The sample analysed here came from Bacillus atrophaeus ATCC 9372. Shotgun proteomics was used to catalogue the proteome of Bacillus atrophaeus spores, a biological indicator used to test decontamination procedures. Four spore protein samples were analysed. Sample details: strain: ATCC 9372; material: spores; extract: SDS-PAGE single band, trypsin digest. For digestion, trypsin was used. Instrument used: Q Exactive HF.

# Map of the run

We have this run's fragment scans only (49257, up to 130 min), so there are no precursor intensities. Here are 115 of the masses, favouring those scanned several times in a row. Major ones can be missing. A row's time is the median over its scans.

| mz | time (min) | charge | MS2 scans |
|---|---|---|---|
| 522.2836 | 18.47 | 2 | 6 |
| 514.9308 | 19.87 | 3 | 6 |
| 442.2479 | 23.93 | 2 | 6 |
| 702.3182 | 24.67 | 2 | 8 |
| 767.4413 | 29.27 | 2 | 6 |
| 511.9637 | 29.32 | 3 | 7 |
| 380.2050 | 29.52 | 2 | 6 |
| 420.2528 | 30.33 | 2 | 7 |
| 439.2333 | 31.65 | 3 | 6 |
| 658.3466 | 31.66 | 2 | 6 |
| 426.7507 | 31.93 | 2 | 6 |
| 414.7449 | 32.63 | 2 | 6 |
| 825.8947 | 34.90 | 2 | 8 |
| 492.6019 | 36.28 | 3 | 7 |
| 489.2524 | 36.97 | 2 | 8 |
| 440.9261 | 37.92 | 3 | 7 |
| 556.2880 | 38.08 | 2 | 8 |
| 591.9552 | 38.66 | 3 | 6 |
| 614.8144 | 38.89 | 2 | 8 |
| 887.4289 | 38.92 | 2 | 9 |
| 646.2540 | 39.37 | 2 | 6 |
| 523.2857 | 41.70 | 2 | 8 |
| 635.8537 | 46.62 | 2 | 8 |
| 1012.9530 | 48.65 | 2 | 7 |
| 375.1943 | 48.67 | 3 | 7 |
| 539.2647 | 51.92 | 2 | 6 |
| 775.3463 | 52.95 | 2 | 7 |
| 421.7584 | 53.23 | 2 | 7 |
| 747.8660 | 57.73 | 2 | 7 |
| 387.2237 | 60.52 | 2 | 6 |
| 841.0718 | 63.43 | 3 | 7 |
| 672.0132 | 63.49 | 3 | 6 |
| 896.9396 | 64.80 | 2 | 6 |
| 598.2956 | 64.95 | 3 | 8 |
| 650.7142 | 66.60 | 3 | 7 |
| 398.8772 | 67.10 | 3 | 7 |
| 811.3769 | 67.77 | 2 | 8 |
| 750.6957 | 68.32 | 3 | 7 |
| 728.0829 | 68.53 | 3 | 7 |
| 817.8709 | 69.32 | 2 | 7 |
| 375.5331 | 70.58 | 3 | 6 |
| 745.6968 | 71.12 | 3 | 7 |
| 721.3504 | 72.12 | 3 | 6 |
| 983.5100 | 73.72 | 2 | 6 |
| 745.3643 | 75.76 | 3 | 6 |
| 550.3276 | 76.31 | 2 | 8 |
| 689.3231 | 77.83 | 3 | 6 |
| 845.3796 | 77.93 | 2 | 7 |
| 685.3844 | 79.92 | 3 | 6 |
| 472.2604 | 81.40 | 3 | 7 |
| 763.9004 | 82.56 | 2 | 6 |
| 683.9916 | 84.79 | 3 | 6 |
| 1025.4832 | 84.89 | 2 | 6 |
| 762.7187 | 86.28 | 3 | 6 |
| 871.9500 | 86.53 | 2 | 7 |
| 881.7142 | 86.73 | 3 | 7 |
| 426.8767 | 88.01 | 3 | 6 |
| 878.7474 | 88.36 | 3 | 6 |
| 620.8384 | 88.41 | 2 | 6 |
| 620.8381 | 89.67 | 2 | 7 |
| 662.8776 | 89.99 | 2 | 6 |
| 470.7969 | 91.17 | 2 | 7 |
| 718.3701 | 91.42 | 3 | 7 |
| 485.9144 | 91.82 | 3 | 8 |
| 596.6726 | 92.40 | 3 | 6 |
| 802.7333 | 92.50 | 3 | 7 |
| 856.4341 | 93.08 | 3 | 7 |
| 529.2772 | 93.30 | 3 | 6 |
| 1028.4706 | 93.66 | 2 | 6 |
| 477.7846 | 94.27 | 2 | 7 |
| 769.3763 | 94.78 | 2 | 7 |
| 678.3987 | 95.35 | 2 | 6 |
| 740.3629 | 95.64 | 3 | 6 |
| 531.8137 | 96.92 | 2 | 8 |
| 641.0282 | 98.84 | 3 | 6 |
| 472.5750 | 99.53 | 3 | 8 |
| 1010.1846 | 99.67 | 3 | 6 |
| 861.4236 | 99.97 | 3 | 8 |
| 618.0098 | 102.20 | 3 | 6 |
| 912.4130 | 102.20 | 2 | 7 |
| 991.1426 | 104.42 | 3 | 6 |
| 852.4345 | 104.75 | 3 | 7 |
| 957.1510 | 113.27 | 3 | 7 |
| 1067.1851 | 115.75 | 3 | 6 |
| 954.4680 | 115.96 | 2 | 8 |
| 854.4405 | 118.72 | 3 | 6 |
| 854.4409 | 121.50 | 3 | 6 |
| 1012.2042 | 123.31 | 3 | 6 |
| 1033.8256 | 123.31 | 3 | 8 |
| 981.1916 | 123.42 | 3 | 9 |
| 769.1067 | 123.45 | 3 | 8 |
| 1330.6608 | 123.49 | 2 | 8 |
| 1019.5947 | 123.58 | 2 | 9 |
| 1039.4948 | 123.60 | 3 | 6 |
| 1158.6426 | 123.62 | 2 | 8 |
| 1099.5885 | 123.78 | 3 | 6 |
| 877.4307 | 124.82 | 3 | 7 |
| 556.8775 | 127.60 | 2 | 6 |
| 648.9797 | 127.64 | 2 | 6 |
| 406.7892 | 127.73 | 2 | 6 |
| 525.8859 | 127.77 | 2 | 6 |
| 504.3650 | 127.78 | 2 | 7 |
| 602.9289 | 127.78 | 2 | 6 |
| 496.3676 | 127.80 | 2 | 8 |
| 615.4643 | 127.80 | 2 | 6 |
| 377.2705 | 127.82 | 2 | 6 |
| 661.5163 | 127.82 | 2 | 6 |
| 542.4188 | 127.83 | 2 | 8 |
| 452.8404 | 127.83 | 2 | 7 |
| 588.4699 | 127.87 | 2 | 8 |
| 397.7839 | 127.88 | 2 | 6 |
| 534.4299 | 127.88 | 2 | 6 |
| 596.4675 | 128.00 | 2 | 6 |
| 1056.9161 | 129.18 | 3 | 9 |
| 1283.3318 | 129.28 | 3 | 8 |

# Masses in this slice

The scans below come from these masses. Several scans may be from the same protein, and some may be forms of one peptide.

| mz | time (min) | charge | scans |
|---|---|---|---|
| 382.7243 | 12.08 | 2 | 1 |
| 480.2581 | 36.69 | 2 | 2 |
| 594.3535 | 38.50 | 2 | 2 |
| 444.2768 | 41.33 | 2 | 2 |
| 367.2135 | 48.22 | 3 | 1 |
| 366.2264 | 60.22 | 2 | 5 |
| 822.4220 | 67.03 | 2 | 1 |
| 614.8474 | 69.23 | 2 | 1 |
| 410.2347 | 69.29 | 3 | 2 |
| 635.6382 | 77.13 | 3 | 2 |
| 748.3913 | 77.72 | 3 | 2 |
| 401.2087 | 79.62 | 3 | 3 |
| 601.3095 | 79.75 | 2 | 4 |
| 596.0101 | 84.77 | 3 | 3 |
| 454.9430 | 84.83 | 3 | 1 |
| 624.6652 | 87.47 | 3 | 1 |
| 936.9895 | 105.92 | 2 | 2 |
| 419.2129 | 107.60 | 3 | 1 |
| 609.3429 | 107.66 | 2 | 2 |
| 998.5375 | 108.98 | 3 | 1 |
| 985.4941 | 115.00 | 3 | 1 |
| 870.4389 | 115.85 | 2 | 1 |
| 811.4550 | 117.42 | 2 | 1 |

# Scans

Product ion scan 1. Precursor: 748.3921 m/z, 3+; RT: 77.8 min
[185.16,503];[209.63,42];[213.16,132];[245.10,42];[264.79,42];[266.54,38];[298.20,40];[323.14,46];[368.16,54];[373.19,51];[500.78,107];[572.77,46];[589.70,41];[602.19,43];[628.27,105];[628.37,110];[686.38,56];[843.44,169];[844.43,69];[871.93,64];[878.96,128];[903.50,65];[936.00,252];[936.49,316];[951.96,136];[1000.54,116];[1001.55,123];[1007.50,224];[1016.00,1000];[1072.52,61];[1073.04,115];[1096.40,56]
Identified fragments: 903.50 -> y8, 1000.54 -> y9 +P, 500.78 -> y9²⁺, 628.37 -> y11²⁺ +RV, 843.44 -> y15²⁺, 878.96 -> y16²⁺ +A, 936.00 -> y17²⁺ +N, 1016.00 -> y18²⁺ +C[+57.0215], 213.16 -> b2 +VI, 373.19 -> b3 +C[+57.0215], 572.77 -> b10²⁺, 1007.50 -> y18-NH3²⁺, 628.27 -> b6-NH3, 185.16 -> a2, 1001.55 -> y9 13C
Possible sequences:
- VIC[+57.0215]NASVEDRVPPFLRGEGK [90%]
Source protein: Ribonuclease PH (rph, A0ABM5LZJ4)

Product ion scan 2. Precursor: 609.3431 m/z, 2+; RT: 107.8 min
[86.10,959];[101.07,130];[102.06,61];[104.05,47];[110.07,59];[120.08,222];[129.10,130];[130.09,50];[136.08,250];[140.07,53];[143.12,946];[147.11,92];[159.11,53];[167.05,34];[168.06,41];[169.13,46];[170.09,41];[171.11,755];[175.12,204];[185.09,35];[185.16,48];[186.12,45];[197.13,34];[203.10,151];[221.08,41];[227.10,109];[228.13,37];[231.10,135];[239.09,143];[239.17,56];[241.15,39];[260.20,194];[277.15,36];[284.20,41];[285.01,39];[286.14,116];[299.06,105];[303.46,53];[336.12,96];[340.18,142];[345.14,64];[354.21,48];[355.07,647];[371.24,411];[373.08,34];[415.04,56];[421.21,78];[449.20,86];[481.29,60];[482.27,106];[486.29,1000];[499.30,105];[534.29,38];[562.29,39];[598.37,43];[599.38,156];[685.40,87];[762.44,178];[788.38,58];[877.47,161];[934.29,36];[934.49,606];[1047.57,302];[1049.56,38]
Identified fragments: 147.11 -> y1 +K, 260.20 -> y2 +L, 486.29 -> y4 +PE, 599.38 -> y5 +L, 762.44 -> y6 +Y, 877.47 -> y7 +D, 934.49 -> y8 +G, 1047.57 -> y9 +L, 171.11 -> b2 +AV, 284.20 -> b3 +L, 129.10 -> y1-H2O, 130.09 -> y1-NH3, 143.12 -> a2, 227.10 -> int(PE), 277.15 -> int(YL), 286.14 -> int(LGD), 336.12 -> int(GDY), 340.18 -> int(LPE), 449.20 -> int(LGDY), 86.10 -> L/I immonium, 102.06 -> E immonium, 136.08 -> Y immonium
Possible sequences:
- AVLGDYLPELK [99%]
Source protein: Ribonuclease PH (rph, A0ABM5LZJ4)

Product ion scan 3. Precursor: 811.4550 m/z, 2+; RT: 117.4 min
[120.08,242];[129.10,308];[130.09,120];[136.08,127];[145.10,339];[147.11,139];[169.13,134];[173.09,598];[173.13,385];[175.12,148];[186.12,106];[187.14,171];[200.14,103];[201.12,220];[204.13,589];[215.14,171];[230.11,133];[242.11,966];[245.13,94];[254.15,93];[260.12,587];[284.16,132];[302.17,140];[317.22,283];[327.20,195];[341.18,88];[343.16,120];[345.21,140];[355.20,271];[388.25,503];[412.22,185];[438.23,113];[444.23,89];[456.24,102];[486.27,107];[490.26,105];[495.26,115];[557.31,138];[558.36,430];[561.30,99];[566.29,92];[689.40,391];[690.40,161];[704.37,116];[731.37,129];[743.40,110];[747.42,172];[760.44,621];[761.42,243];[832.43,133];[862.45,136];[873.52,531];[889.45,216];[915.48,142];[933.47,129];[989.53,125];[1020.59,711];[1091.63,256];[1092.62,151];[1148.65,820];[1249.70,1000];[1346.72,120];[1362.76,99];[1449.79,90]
Identified fragments: 147.11 -> y1 +K, 204.13 -> y2 +G, 317.22 -> y3 +I, 388.25 -> y4 +A, 558.36 -> y6 +GI, 689.40 -> y7 +M, 760.44 -> y8 +A, 873.52 -> y9 +L, 1020.59 -> y10 +F, 1091.63 -> y11 +A, 1148.65 -> y12 +G, 1249.70 -> y13 +T, 173.09 -> b2 +TA, 260.12 -> b3 +S, 129.10 -> y1-H2O, 130.09 -> y1-NH3, 186.12 -> y2-H2O, 242.11 -> b3-H2O, 355.20 -> b4-H2O, 456.24 -> b5-H2O, 731.37 -> b8-H2O, 145.10 -> a2, 173.13 -> int(SI-CO), 187.14 -> int(IT-CO), 201.12 -> int(SI), 215.14 -> int(IT), 230.11 -> int(TGA), 284.16 -> int(SIT-H2O), 302.17 -> int(SIT), 120.08 -> F immonium
Possible sequences:
- TASITGAFLAMGIAIGK [99%]
Source protein: Ribonuclease PH (rph, A0ABM5LZJ4)

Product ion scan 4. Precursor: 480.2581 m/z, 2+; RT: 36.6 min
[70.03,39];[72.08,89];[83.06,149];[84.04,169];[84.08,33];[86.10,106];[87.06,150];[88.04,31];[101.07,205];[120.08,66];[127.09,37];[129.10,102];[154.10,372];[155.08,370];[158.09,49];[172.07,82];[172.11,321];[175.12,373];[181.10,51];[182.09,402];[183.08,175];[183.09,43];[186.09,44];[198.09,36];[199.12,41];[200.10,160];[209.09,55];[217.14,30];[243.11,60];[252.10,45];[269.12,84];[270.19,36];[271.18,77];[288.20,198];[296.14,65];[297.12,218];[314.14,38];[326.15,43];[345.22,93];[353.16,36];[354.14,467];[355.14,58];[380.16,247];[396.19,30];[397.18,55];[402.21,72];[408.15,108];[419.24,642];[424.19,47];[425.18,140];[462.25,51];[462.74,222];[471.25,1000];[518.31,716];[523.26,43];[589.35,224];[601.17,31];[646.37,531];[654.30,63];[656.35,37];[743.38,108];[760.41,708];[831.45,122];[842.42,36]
Identified fragments: 175.12 -> y1 +R, 288.20 -> y2 +I, 419.24 -> y3 +M, 518.31 -> y4 +V, 589.35 -> y5 +A, 646.37 -> y6 +G, 760.41 -> y7 +N, 831.45 -> y8 +A, 200.10 -> b2 +QA, 314.14 -> b3 +N, 158.09 -> y1-NH3, 270.19 -> y2-H2O, 271.18 -> y2-NH3, 402.21 -> y3-NH3, 743.38 -> y7-NH3, 182.09 -> b2-H2O, 183.08 -> b2-NH3, 296.14 -> b3-H2O, 297.12 -> b3-NH3, 353.16 -> b4-H2O, 354.14 -> b4-NH3, 424.19 -> b5-H2O, 425.18 -> b5-NH3, 523.26 -> b6-H2O, 654.30 -> b7-H2O, 101.07 -> a1, 172.11 -> a2, 471.25 -> p-H2O²⁺, 172.07 -> int(NG), 186.09 -> int(AN), 243.11 -> int(ANG), 72.08 -> V immonium, 84.04 -> Q-NH3 immonium, 86.10 -> L/I immonium, 87.06 -> N immonium
Possible sequences:
- QANGAVMIR [99%]
Source protein: Polyribonucleotide nucleotidyltransferase (pnp, A0ABM5LWP3)

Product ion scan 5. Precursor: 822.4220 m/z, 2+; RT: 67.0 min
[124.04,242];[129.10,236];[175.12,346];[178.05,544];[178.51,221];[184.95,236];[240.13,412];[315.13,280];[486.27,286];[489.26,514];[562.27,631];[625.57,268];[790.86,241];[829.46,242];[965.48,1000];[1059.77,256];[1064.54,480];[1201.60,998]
Identified fragments: 175.12 -> y1 +R, 489.26 -> y4 +WAG, 965.48 -> y8, 1064.54 -> y9 +V, 1201.60 -> y10 +H, 315.13 -> b3 +GQE, 562.27 -> b5-H2O
Possible sequences:
- GQEKHVFTIDWAGR [90%]
Source protein: Polyribonucleotide nucleotidyltransferase (pnp, A0ABM5LWP3)

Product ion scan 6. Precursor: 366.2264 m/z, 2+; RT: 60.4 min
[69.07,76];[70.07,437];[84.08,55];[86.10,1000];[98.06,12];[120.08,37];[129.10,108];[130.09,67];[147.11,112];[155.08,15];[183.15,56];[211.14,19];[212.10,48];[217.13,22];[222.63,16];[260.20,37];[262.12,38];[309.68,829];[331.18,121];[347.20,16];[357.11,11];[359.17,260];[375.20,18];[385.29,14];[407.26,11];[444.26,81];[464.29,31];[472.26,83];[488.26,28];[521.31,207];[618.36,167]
Identified fragments: 147.11 -> y1 +K, 260.20 -> y2 +I, 407.26 -> y3 +F, 464.29 -> y4 +G, 521.31 -> y5 +G, 618.36 -> y6 +P, 309.68 -> y6²⁺, 211.14 -> b2 +IP, 472.26 -> b5 +GGF, 129.10 -> y1-H2O, 130.09 -> y1-NH3, 183.15 -> a2, 444.26 -> a5, 155.08 -> int(PG), 212.10 -> int(PGG), 262.12 -> int(GGF), 359.17 -> int(PGGF), 375.20 -> int(GGFI), 70.07 -> P immonium, 84.08 -> K-NH3 immonium, 86.10 -> L/I immonium, 120.08 -> F immonium
Possible sequences:
- IPGGFIK [99%]
Source protein: Polyribonucleotide nucleotidyltransferase (pnp, A0ABM5LWP3)

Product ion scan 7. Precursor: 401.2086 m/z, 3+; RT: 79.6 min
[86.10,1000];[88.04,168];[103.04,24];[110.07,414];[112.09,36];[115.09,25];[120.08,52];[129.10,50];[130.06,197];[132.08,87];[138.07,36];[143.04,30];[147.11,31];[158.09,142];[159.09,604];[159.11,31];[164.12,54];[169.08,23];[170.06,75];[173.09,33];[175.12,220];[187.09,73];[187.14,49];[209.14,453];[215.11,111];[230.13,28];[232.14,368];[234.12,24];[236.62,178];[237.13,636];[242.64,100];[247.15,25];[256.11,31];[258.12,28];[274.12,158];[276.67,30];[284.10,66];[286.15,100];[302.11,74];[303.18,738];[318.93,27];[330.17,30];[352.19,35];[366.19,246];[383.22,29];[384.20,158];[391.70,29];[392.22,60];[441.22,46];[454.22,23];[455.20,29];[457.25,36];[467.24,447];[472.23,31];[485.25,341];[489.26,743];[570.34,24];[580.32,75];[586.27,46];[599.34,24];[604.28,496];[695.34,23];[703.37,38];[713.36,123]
Identified fragments: 175.12 -> y1 +R, 232.14 -> y2 +G, 303.18 -> y3 +A, 489.26 -> y4 +W, 604.28 -> y5 +D, 237.13 -> b2 +HV, 384.20 -> b3 +F, 485.25 -> b4 +T, 713.36 -> b6 +ID, 158.09 -> y1-NH3, 215.11 -> y2-NH3, 286.15 -> y3-NH3, 472.23 -> y4-NH3, 236.62 -> y4-NH3²⁺, 586.27 -> y5-H2O, 366.19 -> b3-H2O, 467.24 -> b4-H2O, 234.12 -> b4-H2O²⁺, 580.32 -> b5-H2O, 695.34 -> b6-H2O, 441.22 -> b7-H2O²⁺, 209.14 -> a2, 457.25 -> a4, 230.13 -> int(WA-CO), 247.15 -> int(VF), 258.12 -> int(WA), 274.12 -> int(DW-CO), 302.11 -> int(DW), 86.10 -> L/I immonium, 88.04 -> D immonium, 110.07 -> H immonium, 112.09 -> R-NH3 immonium, 120.08 -> F immonium, 159.09 -> W immonium
Possible sequences:
- HVFTIDWAGR [99%]
Source protein: Polyribonucleotide nucleotidyltransferase (pnp, A0ABM5LWP3)

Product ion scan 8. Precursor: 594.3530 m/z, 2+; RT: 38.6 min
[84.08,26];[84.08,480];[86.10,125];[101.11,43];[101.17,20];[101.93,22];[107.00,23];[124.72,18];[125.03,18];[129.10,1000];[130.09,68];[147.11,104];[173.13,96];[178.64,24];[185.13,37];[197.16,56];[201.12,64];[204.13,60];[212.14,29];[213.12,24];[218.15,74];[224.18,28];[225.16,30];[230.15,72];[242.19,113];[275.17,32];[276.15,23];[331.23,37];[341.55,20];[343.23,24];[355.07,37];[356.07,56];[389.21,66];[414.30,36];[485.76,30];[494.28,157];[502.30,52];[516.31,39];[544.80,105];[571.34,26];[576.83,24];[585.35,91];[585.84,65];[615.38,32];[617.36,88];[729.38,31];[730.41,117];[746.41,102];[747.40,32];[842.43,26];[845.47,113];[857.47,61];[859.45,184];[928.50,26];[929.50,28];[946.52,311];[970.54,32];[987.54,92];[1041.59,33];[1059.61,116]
Identified fragments: 147.11 -> y1 +K, 218.15 -> y2 +A, 331.23 -> y3 +L, 516.31 -> y5 +GQ, 617.36 -> y6 +T, 746.41 -> y7 +E, 845.47 -> y8 +V, 946.52 -> y9 +T, 1059.61 -> y10 +L, 242.19 -> b2 +KL, 343.23 -> b3 +T, 571.34 -> b5 +VE, 857.47 -> b8 +TGQ, 970.54 -> b9 +L, 1041.59 -> b10 +A, 129.10 -> y1-H2O, 130.09 -> y1-NH3, 201.12 -> y2-NH3, 729.38 -> y7-NH3, 928.50 -> y9-H2O, 929.50 -> y9-NH3, 224.18 -> b2-H2O, 225.16 -> b2-NH3, 101.11 -> a1, 585.35 -> p-H2O²⁺, 585.84 -> p-NH3²⁺, 84.08 -> K-NH3 immonium, 86.10 -> L/I immonium
Possible sequences:
- KLTVETGQLAK [99%]
Source protein: Polyribonucleotide nucleotidyltransferase (pnp, A0ABM5LWP3)
Likely co-fragmented peptide: VTKEDIINAGK (2+), giving 204.13 -> y2, 275.17 -> y3, 502.30 -> y5, 615.38 -> y6, 730.41 -> y7, 859.45 -> y8

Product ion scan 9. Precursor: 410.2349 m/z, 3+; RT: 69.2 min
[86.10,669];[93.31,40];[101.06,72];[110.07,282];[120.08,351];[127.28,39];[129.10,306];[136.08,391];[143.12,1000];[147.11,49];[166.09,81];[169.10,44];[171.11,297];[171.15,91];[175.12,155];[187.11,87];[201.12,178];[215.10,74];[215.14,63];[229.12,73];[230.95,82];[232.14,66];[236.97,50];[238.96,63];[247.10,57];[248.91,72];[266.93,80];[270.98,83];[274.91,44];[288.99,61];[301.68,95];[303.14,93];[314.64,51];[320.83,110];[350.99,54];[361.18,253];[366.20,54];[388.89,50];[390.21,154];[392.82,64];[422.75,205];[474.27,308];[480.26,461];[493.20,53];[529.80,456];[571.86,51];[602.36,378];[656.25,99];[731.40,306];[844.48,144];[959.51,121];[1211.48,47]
Identified fragments: 175.12 -> y1 +R, 361.18 -> y3 +GE, 474.27 -> y4 +L, 602.36 -> y5 +K, 301.68 -> y5²⁺, 731.40 -> y6 +E, 366.20 -> y6²⁺, 844.48 -> y7 +L, 422.75 -> y7²⁺, 959.51 -> y8 +D, 480.26 -> y8²⁺, 529.80 -> y9²⁺ +V, 171.11 -> b2 +AV, 143.12 -> a2, 187.11 -> int(VD-CO), 201.12 -> int(DL-CO), 215.10 -> int(VD), 229.12 -> int(DL), 86.10 -> L/I immonium
Possible sequences:
- AVVDLEKLGER [99%]
Source protein: Ribonuclease PH (rph, A0ABM5LZJ4)

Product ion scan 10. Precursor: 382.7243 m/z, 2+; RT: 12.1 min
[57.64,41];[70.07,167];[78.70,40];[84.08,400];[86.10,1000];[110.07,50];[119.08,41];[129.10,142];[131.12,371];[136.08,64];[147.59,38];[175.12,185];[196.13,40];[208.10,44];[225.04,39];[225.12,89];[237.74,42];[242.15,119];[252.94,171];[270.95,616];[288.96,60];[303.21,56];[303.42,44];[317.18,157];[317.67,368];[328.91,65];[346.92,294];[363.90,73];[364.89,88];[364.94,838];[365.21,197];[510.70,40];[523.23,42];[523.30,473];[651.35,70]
Identified fragments: no ion series assigned
Possible sequences: none found

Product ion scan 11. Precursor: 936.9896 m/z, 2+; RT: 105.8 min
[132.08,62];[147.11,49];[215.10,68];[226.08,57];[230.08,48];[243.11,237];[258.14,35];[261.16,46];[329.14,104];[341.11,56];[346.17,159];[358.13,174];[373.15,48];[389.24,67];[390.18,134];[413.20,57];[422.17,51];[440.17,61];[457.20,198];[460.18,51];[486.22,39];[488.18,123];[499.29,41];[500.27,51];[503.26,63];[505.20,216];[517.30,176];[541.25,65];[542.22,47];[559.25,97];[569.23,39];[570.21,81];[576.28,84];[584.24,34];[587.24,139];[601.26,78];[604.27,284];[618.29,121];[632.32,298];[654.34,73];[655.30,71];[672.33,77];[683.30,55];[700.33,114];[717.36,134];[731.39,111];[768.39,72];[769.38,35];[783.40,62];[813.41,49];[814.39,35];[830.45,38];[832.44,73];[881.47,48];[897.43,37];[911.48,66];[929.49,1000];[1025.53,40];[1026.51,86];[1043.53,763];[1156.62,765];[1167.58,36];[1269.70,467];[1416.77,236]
Identified fragments: 147.11 -> y1 +K, 389.24 -> y3 +LE, 517.30 -> y4 +Q, 632.32 -> y5 +D, 731.39 -> y6 +V, 832.44 -> y7 +T, 929.49 -> y8 +P, 1043.53 -> y9 +N, 1156.62 -> y10 +I, 1269.70 -> y11 +I, 1416.77 -> y12 +F, 215.10 -> b2 +VD, 329.14 -> b3 +N, 457.20 -> b4 +Q, 604.27 -> b5 +F, 717.36 -> b6 +I, 830.45 -> b7 +I, 258.14 -> y2-H2O, 499.29 -> y4-H2O, 500.27 -> y4-NH3, 911.48 -> y8-H2O, 1025.53 -> y9-H2O, 1026.51 -> y9-NH3, 440.17 -> b4-NH3, 587.24 -> b5-NH3, 700.33 -> b6-NH3, 813.41 -> b7-NH3, 576.28 -> a5, 230.08 -> int(DN), 243.11 -> int(NQ), 261.16 -> int(FI), 358.13 -> int(DNQ), 390.18 -> int(NQF), 413.20 -> int(PTVD), 503.26 -> int(NQFI), 505.20 -> int(DNQF), 654.34 -> int(PTVDQL)
Possible sequences:
- VDNQFIINPTVDQLEK [99%]
Source protein: Polyribonucleotide nucleotidyltransferase (pnp, A0ABM5LWP3)

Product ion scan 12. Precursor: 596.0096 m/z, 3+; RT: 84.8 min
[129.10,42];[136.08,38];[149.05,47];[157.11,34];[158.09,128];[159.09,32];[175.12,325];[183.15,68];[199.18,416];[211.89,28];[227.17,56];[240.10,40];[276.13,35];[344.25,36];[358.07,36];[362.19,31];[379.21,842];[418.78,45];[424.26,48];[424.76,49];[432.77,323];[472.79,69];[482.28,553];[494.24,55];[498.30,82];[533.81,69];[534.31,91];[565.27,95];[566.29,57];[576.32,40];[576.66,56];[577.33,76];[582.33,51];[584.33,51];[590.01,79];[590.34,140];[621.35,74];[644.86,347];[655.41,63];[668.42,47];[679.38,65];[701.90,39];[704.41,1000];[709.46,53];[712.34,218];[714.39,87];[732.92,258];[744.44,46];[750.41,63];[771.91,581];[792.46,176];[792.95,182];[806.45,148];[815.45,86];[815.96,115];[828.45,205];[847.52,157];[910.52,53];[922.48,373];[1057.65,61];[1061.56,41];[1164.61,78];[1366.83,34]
Identified fragments: 175.12 -> y1 +R, 379.21 -> y3 +GF, 494.24 -> y4 +D, 565.27 -> y5 +A, 712.34 -> y6 +F, 922.48 -> y8 +PL, 644.86 -> y11²⁺ +PIR, 482.28 -> y12³⁺ +R, 227.17 -> b2 +LI, 498.30 -> b4 +DR, 432.77 -> b7²⁺ +PIR, 704.41 -> b12²⁺, 732.92 -> b13²⁺ +G, 806.45 -> b14²⁺ +F, 157.11 -> y1-H2O, 158.09 -> y1-NH3, 362.19 -> y3-NH3, 1061.56 -> y9-NH3, 714.39 -> y12-NH3²⁺, 771.91 -> y13-NH3²⁺, 828.45 -> y14-NH3²⁺, 424.26 -> b7-NH3²⁺, 472.79 -> b8-NH3²⁺, 1057.65 -> b9-NH3, 199.18 -> a2, 590.01 -> p-H2O³⁺, 590.34 -> p-NH3³⁺, 424.76 -> b7-NH3²⁺ 13C
Possible sequences:
- LIDRPIRPLFADGFR [99%]
Source protein: Polyribonucleotide nucleotidyltransferase (pnp, A0ABM5LWP3)

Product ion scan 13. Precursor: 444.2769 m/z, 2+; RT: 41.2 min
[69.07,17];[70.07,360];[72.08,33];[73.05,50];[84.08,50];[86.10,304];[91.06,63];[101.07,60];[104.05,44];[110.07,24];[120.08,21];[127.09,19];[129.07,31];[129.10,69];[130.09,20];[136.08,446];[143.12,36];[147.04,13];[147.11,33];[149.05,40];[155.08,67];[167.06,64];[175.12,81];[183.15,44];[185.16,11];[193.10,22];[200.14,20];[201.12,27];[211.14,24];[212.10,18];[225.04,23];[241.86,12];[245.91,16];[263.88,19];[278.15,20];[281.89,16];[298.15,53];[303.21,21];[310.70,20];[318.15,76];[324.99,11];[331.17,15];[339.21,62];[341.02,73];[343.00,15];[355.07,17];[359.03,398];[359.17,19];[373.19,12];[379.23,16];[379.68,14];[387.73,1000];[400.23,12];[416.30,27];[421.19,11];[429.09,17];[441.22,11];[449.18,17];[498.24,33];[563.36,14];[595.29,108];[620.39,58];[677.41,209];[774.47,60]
Relative to scan 6, the neutral mass is about 156.10 Da heavier. Recurring here: scan 6's b2. Moved by the same mass: scan 6's y1 to 303.21 (y2 here), y2 to 416.30 (y3 here), y3 to 563.36 (y4 here), y4 to 620.39 (y5 here), y5 to 677.41 (y6 here).
Identified fragments: 175.12 -> y1 +R, 303.21 -> y2 +K, 416.30 -> y3 +I, 563.36 -> y4 +F, 620.39 -> y5 +G, 310.70 -> y5²⁺, 677.41 -> y6 +G, 339.21 -> y6²⁺, 774.47 -> y7 +P, 387.73 -> y7²⁺, 211.14 -> b2 +IP, 379.23 -> y7-NH3²⁺, 183.15 -> a2, 127.09 -> int(PG-CO), 155.08 -> int(PG), 212.10 -> int(PGG), 359.17 -> int(PGGF), 70.07 -> P immonium, 84.08 -> K-NH3 immonium, 86.10 -> L/I immonium, 120.08 -> F immonium
Possible sequences:
- IPGGFIKR [99%]
Source protein: Polyribonucleotide nucleotidyltransferase (pnp, A0ABM5LWP3)

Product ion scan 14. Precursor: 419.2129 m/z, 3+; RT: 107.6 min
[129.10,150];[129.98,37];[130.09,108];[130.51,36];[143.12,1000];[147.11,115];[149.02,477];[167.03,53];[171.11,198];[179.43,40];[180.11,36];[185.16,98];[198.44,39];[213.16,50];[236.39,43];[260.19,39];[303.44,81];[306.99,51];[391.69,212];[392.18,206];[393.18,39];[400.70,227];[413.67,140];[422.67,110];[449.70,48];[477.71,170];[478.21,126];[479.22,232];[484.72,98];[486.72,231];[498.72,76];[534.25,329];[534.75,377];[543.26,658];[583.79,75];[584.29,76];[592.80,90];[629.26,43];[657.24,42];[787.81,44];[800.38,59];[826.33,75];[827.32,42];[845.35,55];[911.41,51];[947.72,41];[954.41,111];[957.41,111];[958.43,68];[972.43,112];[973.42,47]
Against scan 2, this peptide measures about 37.95 Da heavier. The peaks in common include that scan's b2, y1 and y2. Shifted by that mass: scan 2's y6 to 800.38, y8 to 972.43.
Identified fragments: 147.11 -> y1 +K, 260.19 -> y2 +L, 800.38 -> y6, 400.70 -> y6²⁺, 972.43 -> y8 +GD, 486.72 -> y8²⁺, 543.26 -> y9²⁺ +L, 592.80 -> y10²⁺ +V, 171.11 -> b2 +AV, 129.10 -> y1-H2O, 130.09 -> y1-NH3, 391.69 -> y6-H2O²⁺, 392.18 -> y6-NH3²⁺, 449.70 -> y7-NH3²⁺, 954.41 -> y8-H2O, 477.71 -> y8-H2O²⁺, 478.21 -> y8-NH3²⁺, 534.25 -> y9-H2O²⁺, 534.75 -> y9-NH3²⁺, 583.79 -> y10-H2O²⁺, 143.12 -> a2, 185.16 -> int(VL-CO), 213.16 -> int(VL), 584.29 -> y10-H2O²⁺ 13C
Possible sequences:
- AVLGDYLPELK with a calcium ion in place of two protons (+37.947 Da) (unlocalised) [90%]
Source protein: Ribonuclease PH (rph, A0ABM5LZJ4)

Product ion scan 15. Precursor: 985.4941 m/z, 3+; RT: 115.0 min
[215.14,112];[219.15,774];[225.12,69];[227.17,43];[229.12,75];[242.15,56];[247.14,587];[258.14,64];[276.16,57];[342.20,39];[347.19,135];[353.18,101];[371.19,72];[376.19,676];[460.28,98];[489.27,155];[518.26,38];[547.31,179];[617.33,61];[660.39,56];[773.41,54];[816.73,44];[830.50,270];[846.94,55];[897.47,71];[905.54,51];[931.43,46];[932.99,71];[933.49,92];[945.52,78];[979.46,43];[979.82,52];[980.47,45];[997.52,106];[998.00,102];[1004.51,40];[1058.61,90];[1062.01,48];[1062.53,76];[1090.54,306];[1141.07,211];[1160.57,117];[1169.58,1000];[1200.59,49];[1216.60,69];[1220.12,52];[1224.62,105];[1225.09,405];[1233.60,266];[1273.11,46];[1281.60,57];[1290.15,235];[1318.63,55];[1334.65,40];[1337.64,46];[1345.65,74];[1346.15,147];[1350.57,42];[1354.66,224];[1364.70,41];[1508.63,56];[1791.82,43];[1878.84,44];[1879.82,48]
Identified fragments: 276.16 -> y2 +EK, 347.19 -> y3 +A, 460.28 -> y4 +L, 547.31 -> y5 +S, 660.39 -> y6 +L, 830.50 -> y8 +GL, 945.52 -> y9 +D, 1058.61 -> y10 +L, 773.41 -> y14²⁺, 846.94 -> y15²⁺ +F, 897.47 -> y16²⁺ +T, 932.99 -> y17²⁺ +A, 997.52 -> y18²⁺ +E, 1090.54 -> y20²⁺ +GE, 1141.07 -> y21²⁺ +T, 1169.58 -> y22²⁺ +G, 1233.60 -> y23²⁺ +Q, 1290.15 -> y24²⁺ +L, 1354.66 -> y25²⁺ +E, 247.14 -> b2 +FV, 376.19 -> b3 +E, 489.27 -> b4 +L, 617.33 -> b5 +Q, 258.14 -> y2-H2O, 1160.57 -> y22-H2O²⁺, 1225.09 -> y23-NH3²⁺, 1345.65 -> y25-H2O²⁺, 1346.15 -> y25-NH3²⁺, 1878.84 -> b17-H2O, 1879.82 -> b17-NH3, 219.15 -> a2, 979.82 -> p-NH3³⁺, 227.17 -> int(LL), 229.12 -> int(VE), 242.15 -> int(LQ), 342.20 -> int(VEL), 353.18 -> int(ELQ-H2O), 371.19 -> int(ELQ), 933.49 -> y17²⁺ 13C
Possible sequences:
- FVELQGTGEEATFSREDLDGLLSLAEK [99%]
Source protein: Ribonuclease PH (rph, A0ABM5LZJ4)

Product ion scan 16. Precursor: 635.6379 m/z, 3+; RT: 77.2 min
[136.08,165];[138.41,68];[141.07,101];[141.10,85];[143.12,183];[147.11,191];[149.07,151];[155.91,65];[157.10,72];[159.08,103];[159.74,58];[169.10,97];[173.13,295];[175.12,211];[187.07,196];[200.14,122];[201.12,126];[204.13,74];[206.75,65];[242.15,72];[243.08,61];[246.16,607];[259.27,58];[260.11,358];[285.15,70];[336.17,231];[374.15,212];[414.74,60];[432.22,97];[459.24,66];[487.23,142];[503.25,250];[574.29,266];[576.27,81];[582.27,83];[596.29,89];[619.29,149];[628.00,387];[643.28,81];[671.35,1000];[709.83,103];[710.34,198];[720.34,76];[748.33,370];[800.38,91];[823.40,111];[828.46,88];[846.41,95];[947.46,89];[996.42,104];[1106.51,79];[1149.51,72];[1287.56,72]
Identified fragments: 175.12 -> y1 +R, 246.16 -> y2 +A, 432.22 -> y4 +AD, 503.25 -> y5 +A, 574.29 -> y6 +A, 671.35 -> y7 +P, 336.17 -> y7²⁺, 800.38 -> y8 +E, 947.46 -> y9 +F, 709.83 -> y13²⁺, 823.40 -> y15²⁺ +NI, 260.11 -> b2 +MQ, 374.15 -> b3 +N, 487.23 -> b4 +I, 243.08 -> b2-NH3, 459.24 -> a4, 141.10 -> int(PA-CO), 159.08 -> int(AD-CO), 169.10 -> int(PA), 187.07 -> int(AD), 619.29 -> int(PKDMF), 748.33 -> int(PKDMFE)
Possible sequences:
- MQNIPKDMFEPAAADAR [99%]
Source protein: Oligopeptide ABC transporter permease (BATR1942_03360, A0ABN3ZBQ8)

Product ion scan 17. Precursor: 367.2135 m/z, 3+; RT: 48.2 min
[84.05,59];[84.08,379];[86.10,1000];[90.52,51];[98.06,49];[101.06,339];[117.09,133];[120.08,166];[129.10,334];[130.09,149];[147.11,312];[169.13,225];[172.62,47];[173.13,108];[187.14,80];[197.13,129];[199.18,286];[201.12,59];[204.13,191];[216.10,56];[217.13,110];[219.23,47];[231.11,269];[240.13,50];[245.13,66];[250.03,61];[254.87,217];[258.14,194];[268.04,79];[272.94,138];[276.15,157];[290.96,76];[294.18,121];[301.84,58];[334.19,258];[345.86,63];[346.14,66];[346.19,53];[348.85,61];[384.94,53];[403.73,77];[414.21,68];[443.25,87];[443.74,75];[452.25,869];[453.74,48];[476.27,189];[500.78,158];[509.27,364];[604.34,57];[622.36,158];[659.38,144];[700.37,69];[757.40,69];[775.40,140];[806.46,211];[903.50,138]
Identified fragments: 147.11 -> y1 +K, 204.13 -> y2 +G, 659.38 -> y6, 806.46 -> y7 +F, 403.73 -> y7²⁺, 903.50 -> y8 +P, 452.25 -> y8²⁺, 301.84 -> y8³⁺, 500.78 -> y9²⁺ +P, 334.19 -> y9³⁺, 197.13 -> b2 +VP, 294.18 -> b3 +P, 129.10 -> y1-H2O, 130.09 -> y1-NH3, 443.25 -> y8-H2O²⁺, 443.74 -> y8-NH3²⁺, 169.13 -> a2, 217.13 -> int(PF-CO), 245.13 -> int(PF), 84.05 -> E-H2O immonium, 84.08 -> K-NH3 immonium, 86.10 -> L/I immonium, 120.08 -> F immonium
Possible sequences:
- VPPFLRGEGK [99%]
Source protein: Ribonuclease PH (rph, A0ABM5LZJ4)

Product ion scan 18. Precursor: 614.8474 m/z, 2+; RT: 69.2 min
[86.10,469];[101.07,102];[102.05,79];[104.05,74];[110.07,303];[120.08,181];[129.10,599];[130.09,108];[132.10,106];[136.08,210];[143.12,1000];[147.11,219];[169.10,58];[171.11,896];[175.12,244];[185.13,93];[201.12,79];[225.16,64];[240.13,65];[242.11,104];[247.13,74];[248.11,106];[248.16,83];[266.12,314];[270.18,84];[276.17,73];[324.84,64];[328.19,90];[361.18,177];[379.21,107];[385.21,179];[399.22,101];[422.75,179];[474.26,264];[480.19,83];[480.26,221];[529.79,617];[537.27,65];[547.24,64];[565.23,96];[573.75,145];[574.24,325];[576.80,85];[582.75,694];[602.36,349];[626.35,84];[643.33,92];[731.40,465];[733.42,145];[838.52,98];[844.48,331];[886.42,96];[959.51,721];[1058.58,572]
The same neutral mass as scan 9, in a different charge state and at about the same time. Shared peaks include scan 9's y4, y5, y6, y7, y7²⁺, y8, y8²⁺ and y9²⁺.
Identified fragments: 175.12 -> y1 +R, 361.18 -> y3 +GE, 474.26 -> y4 +L, 602.36 -> y5 +K, 731.40 -> y6 +E, 844.48 -> y7 +L, 422.75 -> y7²⁺, 959.51 -> y8 +D, 480.26 -> y8²⁺, 1058.58 -> y9 +V, 529.79 -> y9²⁺, 171.11 -> b2 +AV, 270.18 -> b3 +V, 385.21 -> b4 +D, 143.12 -> a2, 328.19 -> int(VDL), 86.10 -> L/I immonium, 102.05 -> E immonium
Possible sequences:
- AVVDLEKLGER [99%]
Source protein: Ribonuclease PH (rph, A0ABM5LZJ4)

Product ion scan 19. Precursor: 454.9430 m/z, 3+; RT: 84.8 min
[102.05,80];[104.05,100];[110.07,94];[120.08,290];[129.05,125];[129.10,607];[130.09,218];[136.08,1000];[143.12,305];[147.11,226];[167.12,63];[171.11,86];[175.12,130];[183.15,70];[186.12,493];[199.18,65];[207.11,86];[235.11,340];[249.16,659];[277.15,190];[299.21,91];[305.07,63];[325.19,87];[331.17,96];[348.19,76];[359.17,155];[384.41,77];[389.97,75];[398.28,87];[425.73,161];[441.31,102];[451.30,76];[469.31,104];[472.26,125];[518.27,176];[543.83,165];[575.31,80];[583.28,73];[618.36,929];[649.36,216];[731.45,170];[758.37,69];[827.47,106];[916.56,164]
Identified fragments: 147.11 -> y1 +K, 618.36 -> y6, 731.45 -> y7 +I, 916.56 -> y9 +GK, 543.83 -> y11²⁺ +AV, 277.15 -> b2 +LY, 348.19 -> b3 +A, 129.10 -> y1-H2O, 130.09 -> y1-NH3, 249.16 -> a2, 143.12 -> int(AV-CO), 171.11 -> int(AV), 186.12 -> int(GK), 207.11 -> int(YA-CO), 235.11 -> int(YA), 299.21 -> int(GKI), 325.19 -> int(IPGG), 359.17 -> int(PGGF), 398.28 -> int(VGKI), 472.26 -> int(PGGFI), 120.08 -> F immonium, 136.08 -> Y immonium
Possible sequences:
- LYAVGKIPGGFIK [99%]
Source protein: Polyribonucleotide nucleotidyltransferase (pnp, A0ABM5LWP3)

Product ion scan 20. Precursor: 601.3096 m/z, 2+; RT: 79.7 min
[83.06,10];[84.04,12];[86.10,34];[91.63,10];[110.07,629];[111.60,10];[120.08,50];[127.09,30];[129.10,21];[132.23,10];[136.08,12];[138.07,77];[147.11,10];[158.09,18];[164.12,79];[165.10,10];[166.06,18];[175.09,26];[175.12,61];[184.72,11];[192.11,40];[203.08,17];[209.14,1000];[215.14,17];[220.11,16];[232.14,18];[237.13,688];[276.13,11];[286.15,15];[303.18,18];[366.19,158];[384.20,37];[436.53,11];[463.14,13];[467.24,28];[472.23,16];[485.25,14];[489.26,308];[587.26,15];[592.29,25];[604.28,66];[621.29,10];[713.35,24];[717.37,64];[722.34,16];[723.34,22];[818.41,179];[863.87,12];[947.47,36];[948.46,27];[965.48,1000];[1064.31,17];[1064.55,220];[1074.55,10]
The same neutral mass as scan 7, at another charge and at about the same time. The peaks in common include scan 7's b3, b4, b6, y1, y2, y3, y4 and y5.
Identified fragments: 175.12 -> y1 +R, 232.14 -> y2 +G, 303.18 -> y3 +A, 489.26 -> y4 +W, 604.28 -> y5 +D, 717.37 -> y6 +I, 818.41 -> y7 +T, 965.48 -> y8 +F, 1064.55 -> y9 +V, 237.13 -> b2 +HV, 384.20 -> b3 +F, 485.25 -> b4 +T, 713.35 -> b6 +ID, 158.09 -> y1-NH3, 286.15 -> y3-NH3, 472.23 -> y4-NH3, 587.26 -> y5-NH3, 947.47 -> y8-H2O, 948.46 -> y8-NH3, 366.19 -> b3-H2O, 467.24 -> b4-H2O, 209.14 -> a2, 215.14 -> int(TI), 86.10 -> L/I immonium, 110.07 -> H immonium, 120.08 -> F immonium
Possible sequences:
- HVFTIDWAGR [99%]
Source protein: Polyribonucleotide nucleotidyltransferase (pnp, A0ABM5LWP3)

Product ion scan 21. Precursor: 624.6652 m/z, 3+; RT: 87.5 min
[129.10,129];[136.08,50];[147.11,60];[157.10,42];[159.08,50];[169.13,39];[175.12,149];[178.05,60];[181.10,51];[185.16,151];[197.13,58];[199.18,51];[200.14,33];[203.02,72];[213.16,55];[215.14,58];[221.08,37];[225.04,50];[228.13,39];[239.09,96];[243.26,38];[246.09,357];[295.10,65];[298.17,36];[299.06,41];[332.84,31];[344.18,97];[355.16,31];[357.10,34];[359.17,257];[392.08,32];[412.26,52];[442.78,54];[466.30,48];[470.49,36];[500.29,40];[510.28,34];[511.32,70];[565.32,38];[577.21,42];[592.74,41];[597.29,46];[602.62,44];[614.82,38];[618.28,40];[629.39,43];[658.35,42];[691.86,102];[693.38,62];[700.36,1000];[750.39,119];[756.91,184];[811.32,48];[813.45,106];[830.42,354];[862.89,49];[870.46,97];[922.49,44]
Relative to scan 1, the neutral mass is about 371.18 Da lighter. Recurring here: scan 1's b2. Shifted by that mass, divided by the ion's charge: scan 1's y11²⁺ to 442.78 (y7²⁺ here), y16²⁺ to 693.38 (y12²⁺ here), y18²⁺ to 830.42 (y14²⁺ here).
Identified fragments: 175.12 -> y1 +R, 629.39 -> y5, 442.78 -> y7²⁺ +RV, 500.29 -> y8²⁺ +D, 693.38 -> y12²⁺, 750.39 -> y13²⁺ +N, 830.42 -> y14²⁺ +C[+57.0215], 213.16 -> b2 +VI, 185.16 -> a2
Possible sequences:
- VIC[+57.0215]NASVEDRVPPFLR [90%]
Source protein: Ribonuclease PH (rph, A0ABM5LZJ4)

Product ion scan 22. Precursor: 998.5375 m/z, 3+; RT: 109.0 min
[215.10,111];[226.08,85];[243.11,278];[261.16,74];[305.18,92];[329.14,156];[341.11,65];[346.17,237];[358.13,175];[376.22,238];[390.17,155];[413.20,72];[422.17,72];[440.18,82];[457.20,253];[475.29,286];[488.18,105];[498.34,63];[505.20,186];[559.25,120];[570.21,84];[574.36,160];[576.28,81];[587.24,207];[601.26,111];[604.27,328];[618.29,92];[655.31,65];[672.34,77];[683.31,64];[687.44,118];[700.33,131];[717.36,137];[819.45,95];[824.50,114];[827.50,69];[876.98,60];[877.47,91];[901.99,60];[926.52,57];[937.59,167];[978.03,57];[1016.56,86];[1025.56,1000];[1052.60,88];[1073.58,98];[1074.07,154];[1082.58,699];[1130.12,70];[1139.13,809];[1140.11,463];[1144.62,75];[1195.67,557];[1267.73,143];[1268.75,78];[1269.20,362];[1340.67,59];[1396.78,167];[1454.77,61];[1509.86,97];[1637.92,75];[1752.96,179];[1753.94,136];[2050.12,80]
Against scan 11, the neutral mass is about 1120.63 Da heavier. Shared peaks include that scan's b2, b3, b4, b5 and b6. Shifted by that mass: that scan's y1 to 1267.73 (y12 here), y3 to 1509.86 (y14 here), y4 to 1637.92 (y15 here), y5 to 1752.96 (y16 here), y8 to 2050.12 (y19 here).
Identified fragments: 305.18 -> y3 +GTK, 376.22 -> y4 +A, 475.29 -> y5 +V, 574.36 -> y6 +V, 687.44 -> y7 +L, 824.50 -> y8 +H, 937.59 -> y9 +I, 1052.60 -> y10 +D, 1267.73 -> y12 +KS, 1396.78 -> y13 +E, 1509.86 -> y14 +L, 1637.92 -> y15 +Q, 819.45 -> y15²⁺, 1752.96 -> y16 +D, 876.98 -> y16²⁺, 926.52 -> y17²⁺ +V, 2050.12 -> y19 +PT, 1025.56 -> y19²⁺, 1082.58 -> y20²⁺ +N, 1139.13 -> y21²⁺ +I, 1195.67 -> y22²⁺ +I, 1269.20 -> y23²⁺ +F, 215.10 -> b2 +VD, 329.14 -> b3 +N, 457.20 -> b4 +Q, 604.27 -> b5 +F, 717.36 -> b6 +I, 1016.56 -> y19-H2O²⁺, 1073.58 -> y20-H2O²⁺, 1074.07 -> y20-NH3²⁺, 1130.12 -> y21-H2O²⁺, 440.18 -> b4-NH3, 587.24 -> b5-NH3, 700.33 -> b6-NH3, 576.28 -> a5, 243.11 -> int(NQ), 261.16 -> int(FI), 358.13 -> int(DNQ), 390.17 -> int(NQF), 413.20 -> int(PTVD), 505.20 -> int(DNQF)
Possible sequences:
- VDNQFIINPTVDQLEKSDIHLVVAGTK [99%]
Source protein: Polyribonucleotide nucleotidyltransferase (pnp, A0ABM5LWP3)

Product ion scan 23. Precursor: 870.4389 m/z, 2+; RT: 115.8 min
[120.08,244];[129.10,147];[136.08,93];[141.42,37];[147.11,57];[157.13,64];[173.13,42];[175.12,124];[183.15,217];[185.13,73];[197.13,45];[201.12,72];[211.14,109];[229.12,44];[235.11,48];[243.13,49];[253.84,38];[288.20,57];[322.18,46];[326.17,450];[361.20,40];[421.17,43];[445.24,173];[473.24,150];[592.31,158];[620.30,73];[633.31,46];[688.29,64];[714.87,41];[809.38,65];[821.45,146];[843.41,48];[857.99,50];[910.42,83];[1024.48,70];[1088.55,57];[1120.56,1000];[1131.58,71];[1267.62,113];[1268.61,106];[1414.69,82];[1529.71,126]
Identified fragments: 175.12 -> y1 +R, 809.38 -> y6, 910.42 -> y7 +T, 1120.56 -> y9 +PL, 1267.62 -> y10 +F, 1414.69 -> y11 +F, 1529.71 -> y12 +D, 211.14 -> b2 +PL, 326.17 -> b3 +D, 473.24 -> b4 +F, 620.30 -> b5 +F, 183.15 -> a2, 445.24 -> a4, 592.31 -> a5, 173.13 -> int(TV-CO), 201.12 -> int(TV), 229.12 -> int(LD), 120.08 -> F immonium, 136.08 -> Y immonium
Possible sequences:
- PLDFFPLTVNYEER [99%]
Source protein: Polyribonucleotide nucleotidyltransferase (pnp, A0ABM5LWP3)

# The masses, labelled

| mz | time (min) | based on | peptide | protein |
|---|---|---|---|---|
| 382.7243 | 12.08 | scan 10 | unlabelled | - |
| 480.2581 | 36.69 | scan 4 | QANGAVMIR | pnp |
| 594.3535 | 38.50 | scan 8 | KLTVETGQLAK | pnp |
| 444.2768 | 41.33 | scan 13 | IPGGFIKR | pnp |
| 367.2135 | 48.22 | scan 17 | VPPFLRGEGK | rph |
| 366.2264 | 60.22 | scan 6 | IPGGFIK | pnp |
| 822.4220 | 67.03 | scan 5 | GQEKHVFTIDWAGR | pnp |
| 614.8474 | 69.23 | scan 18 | AVVDLEKLGER | rph |
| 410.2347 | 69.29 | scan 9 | AVVDLEKLGER | rph |
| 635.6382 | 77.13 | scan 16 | MQNIPKDMFEPAAADAR | Oligopeptide ABC transporter permease (A0ABN3ZBQ8) |
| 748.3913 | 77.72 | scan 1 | VIC[+57.0215]NASVEDRVPPFLRGEGK | rph |
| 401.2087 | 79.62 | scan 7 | HVFTIDWAGR | pnp |
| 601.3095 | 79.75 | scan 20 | HVFTIDWAGR | pnp |
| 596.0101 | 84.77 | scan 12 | LIDRPIRPLFADGFR | pnp |
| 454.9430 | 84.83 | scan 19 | LYAVGKIPGGFIK | pnp |
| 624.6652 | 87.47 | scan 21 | VIC[+57.0215]NASVEDRVPPFLR | rph |
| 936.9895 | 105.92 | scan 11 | VDNQFIINPTVDQLEK | pnp |
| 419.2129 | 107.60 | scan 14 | AVLGDYLPELK with a calcium ion in place of two protons (+37.947 Da); the site is not settled | rph |
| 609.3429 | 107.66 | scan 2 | AVLGDYLPELK | rph |
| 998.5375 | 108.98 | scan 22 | VDNQFIINPTVDQLEKSDIHLVVAGTK | pnp |
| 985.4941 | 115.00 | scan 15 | FVELQGTGEEATFSREDLDGLLSLAEK | rph |
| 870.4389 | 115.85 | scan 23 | PLDFFPLTVNYEER | pnp |
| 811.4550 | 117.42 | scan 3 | TASITGAFLAMGIAIGK | rph |

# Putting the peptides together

- Scans 1, 2, 3, 9, 14, 15, 17, 18 and 21: 7 peptides of Ribonuclease PH (rph, A0ABM5LZJ4). These scans cover residues 37-56, 100-110, 127-143, 198-224 and 235-245 of its 245 residues.
- Scans 4, 5, 6, 7, 8, 11, 12, 13, 19, 20, 22 and 23: 11 peptides of Polyribonucleotide nucleotidyltransferase (pnp, A0ABM5LWP3). These scans cover residues 2-35, 53-80, 94-108 and 157-183 of its 705 residues.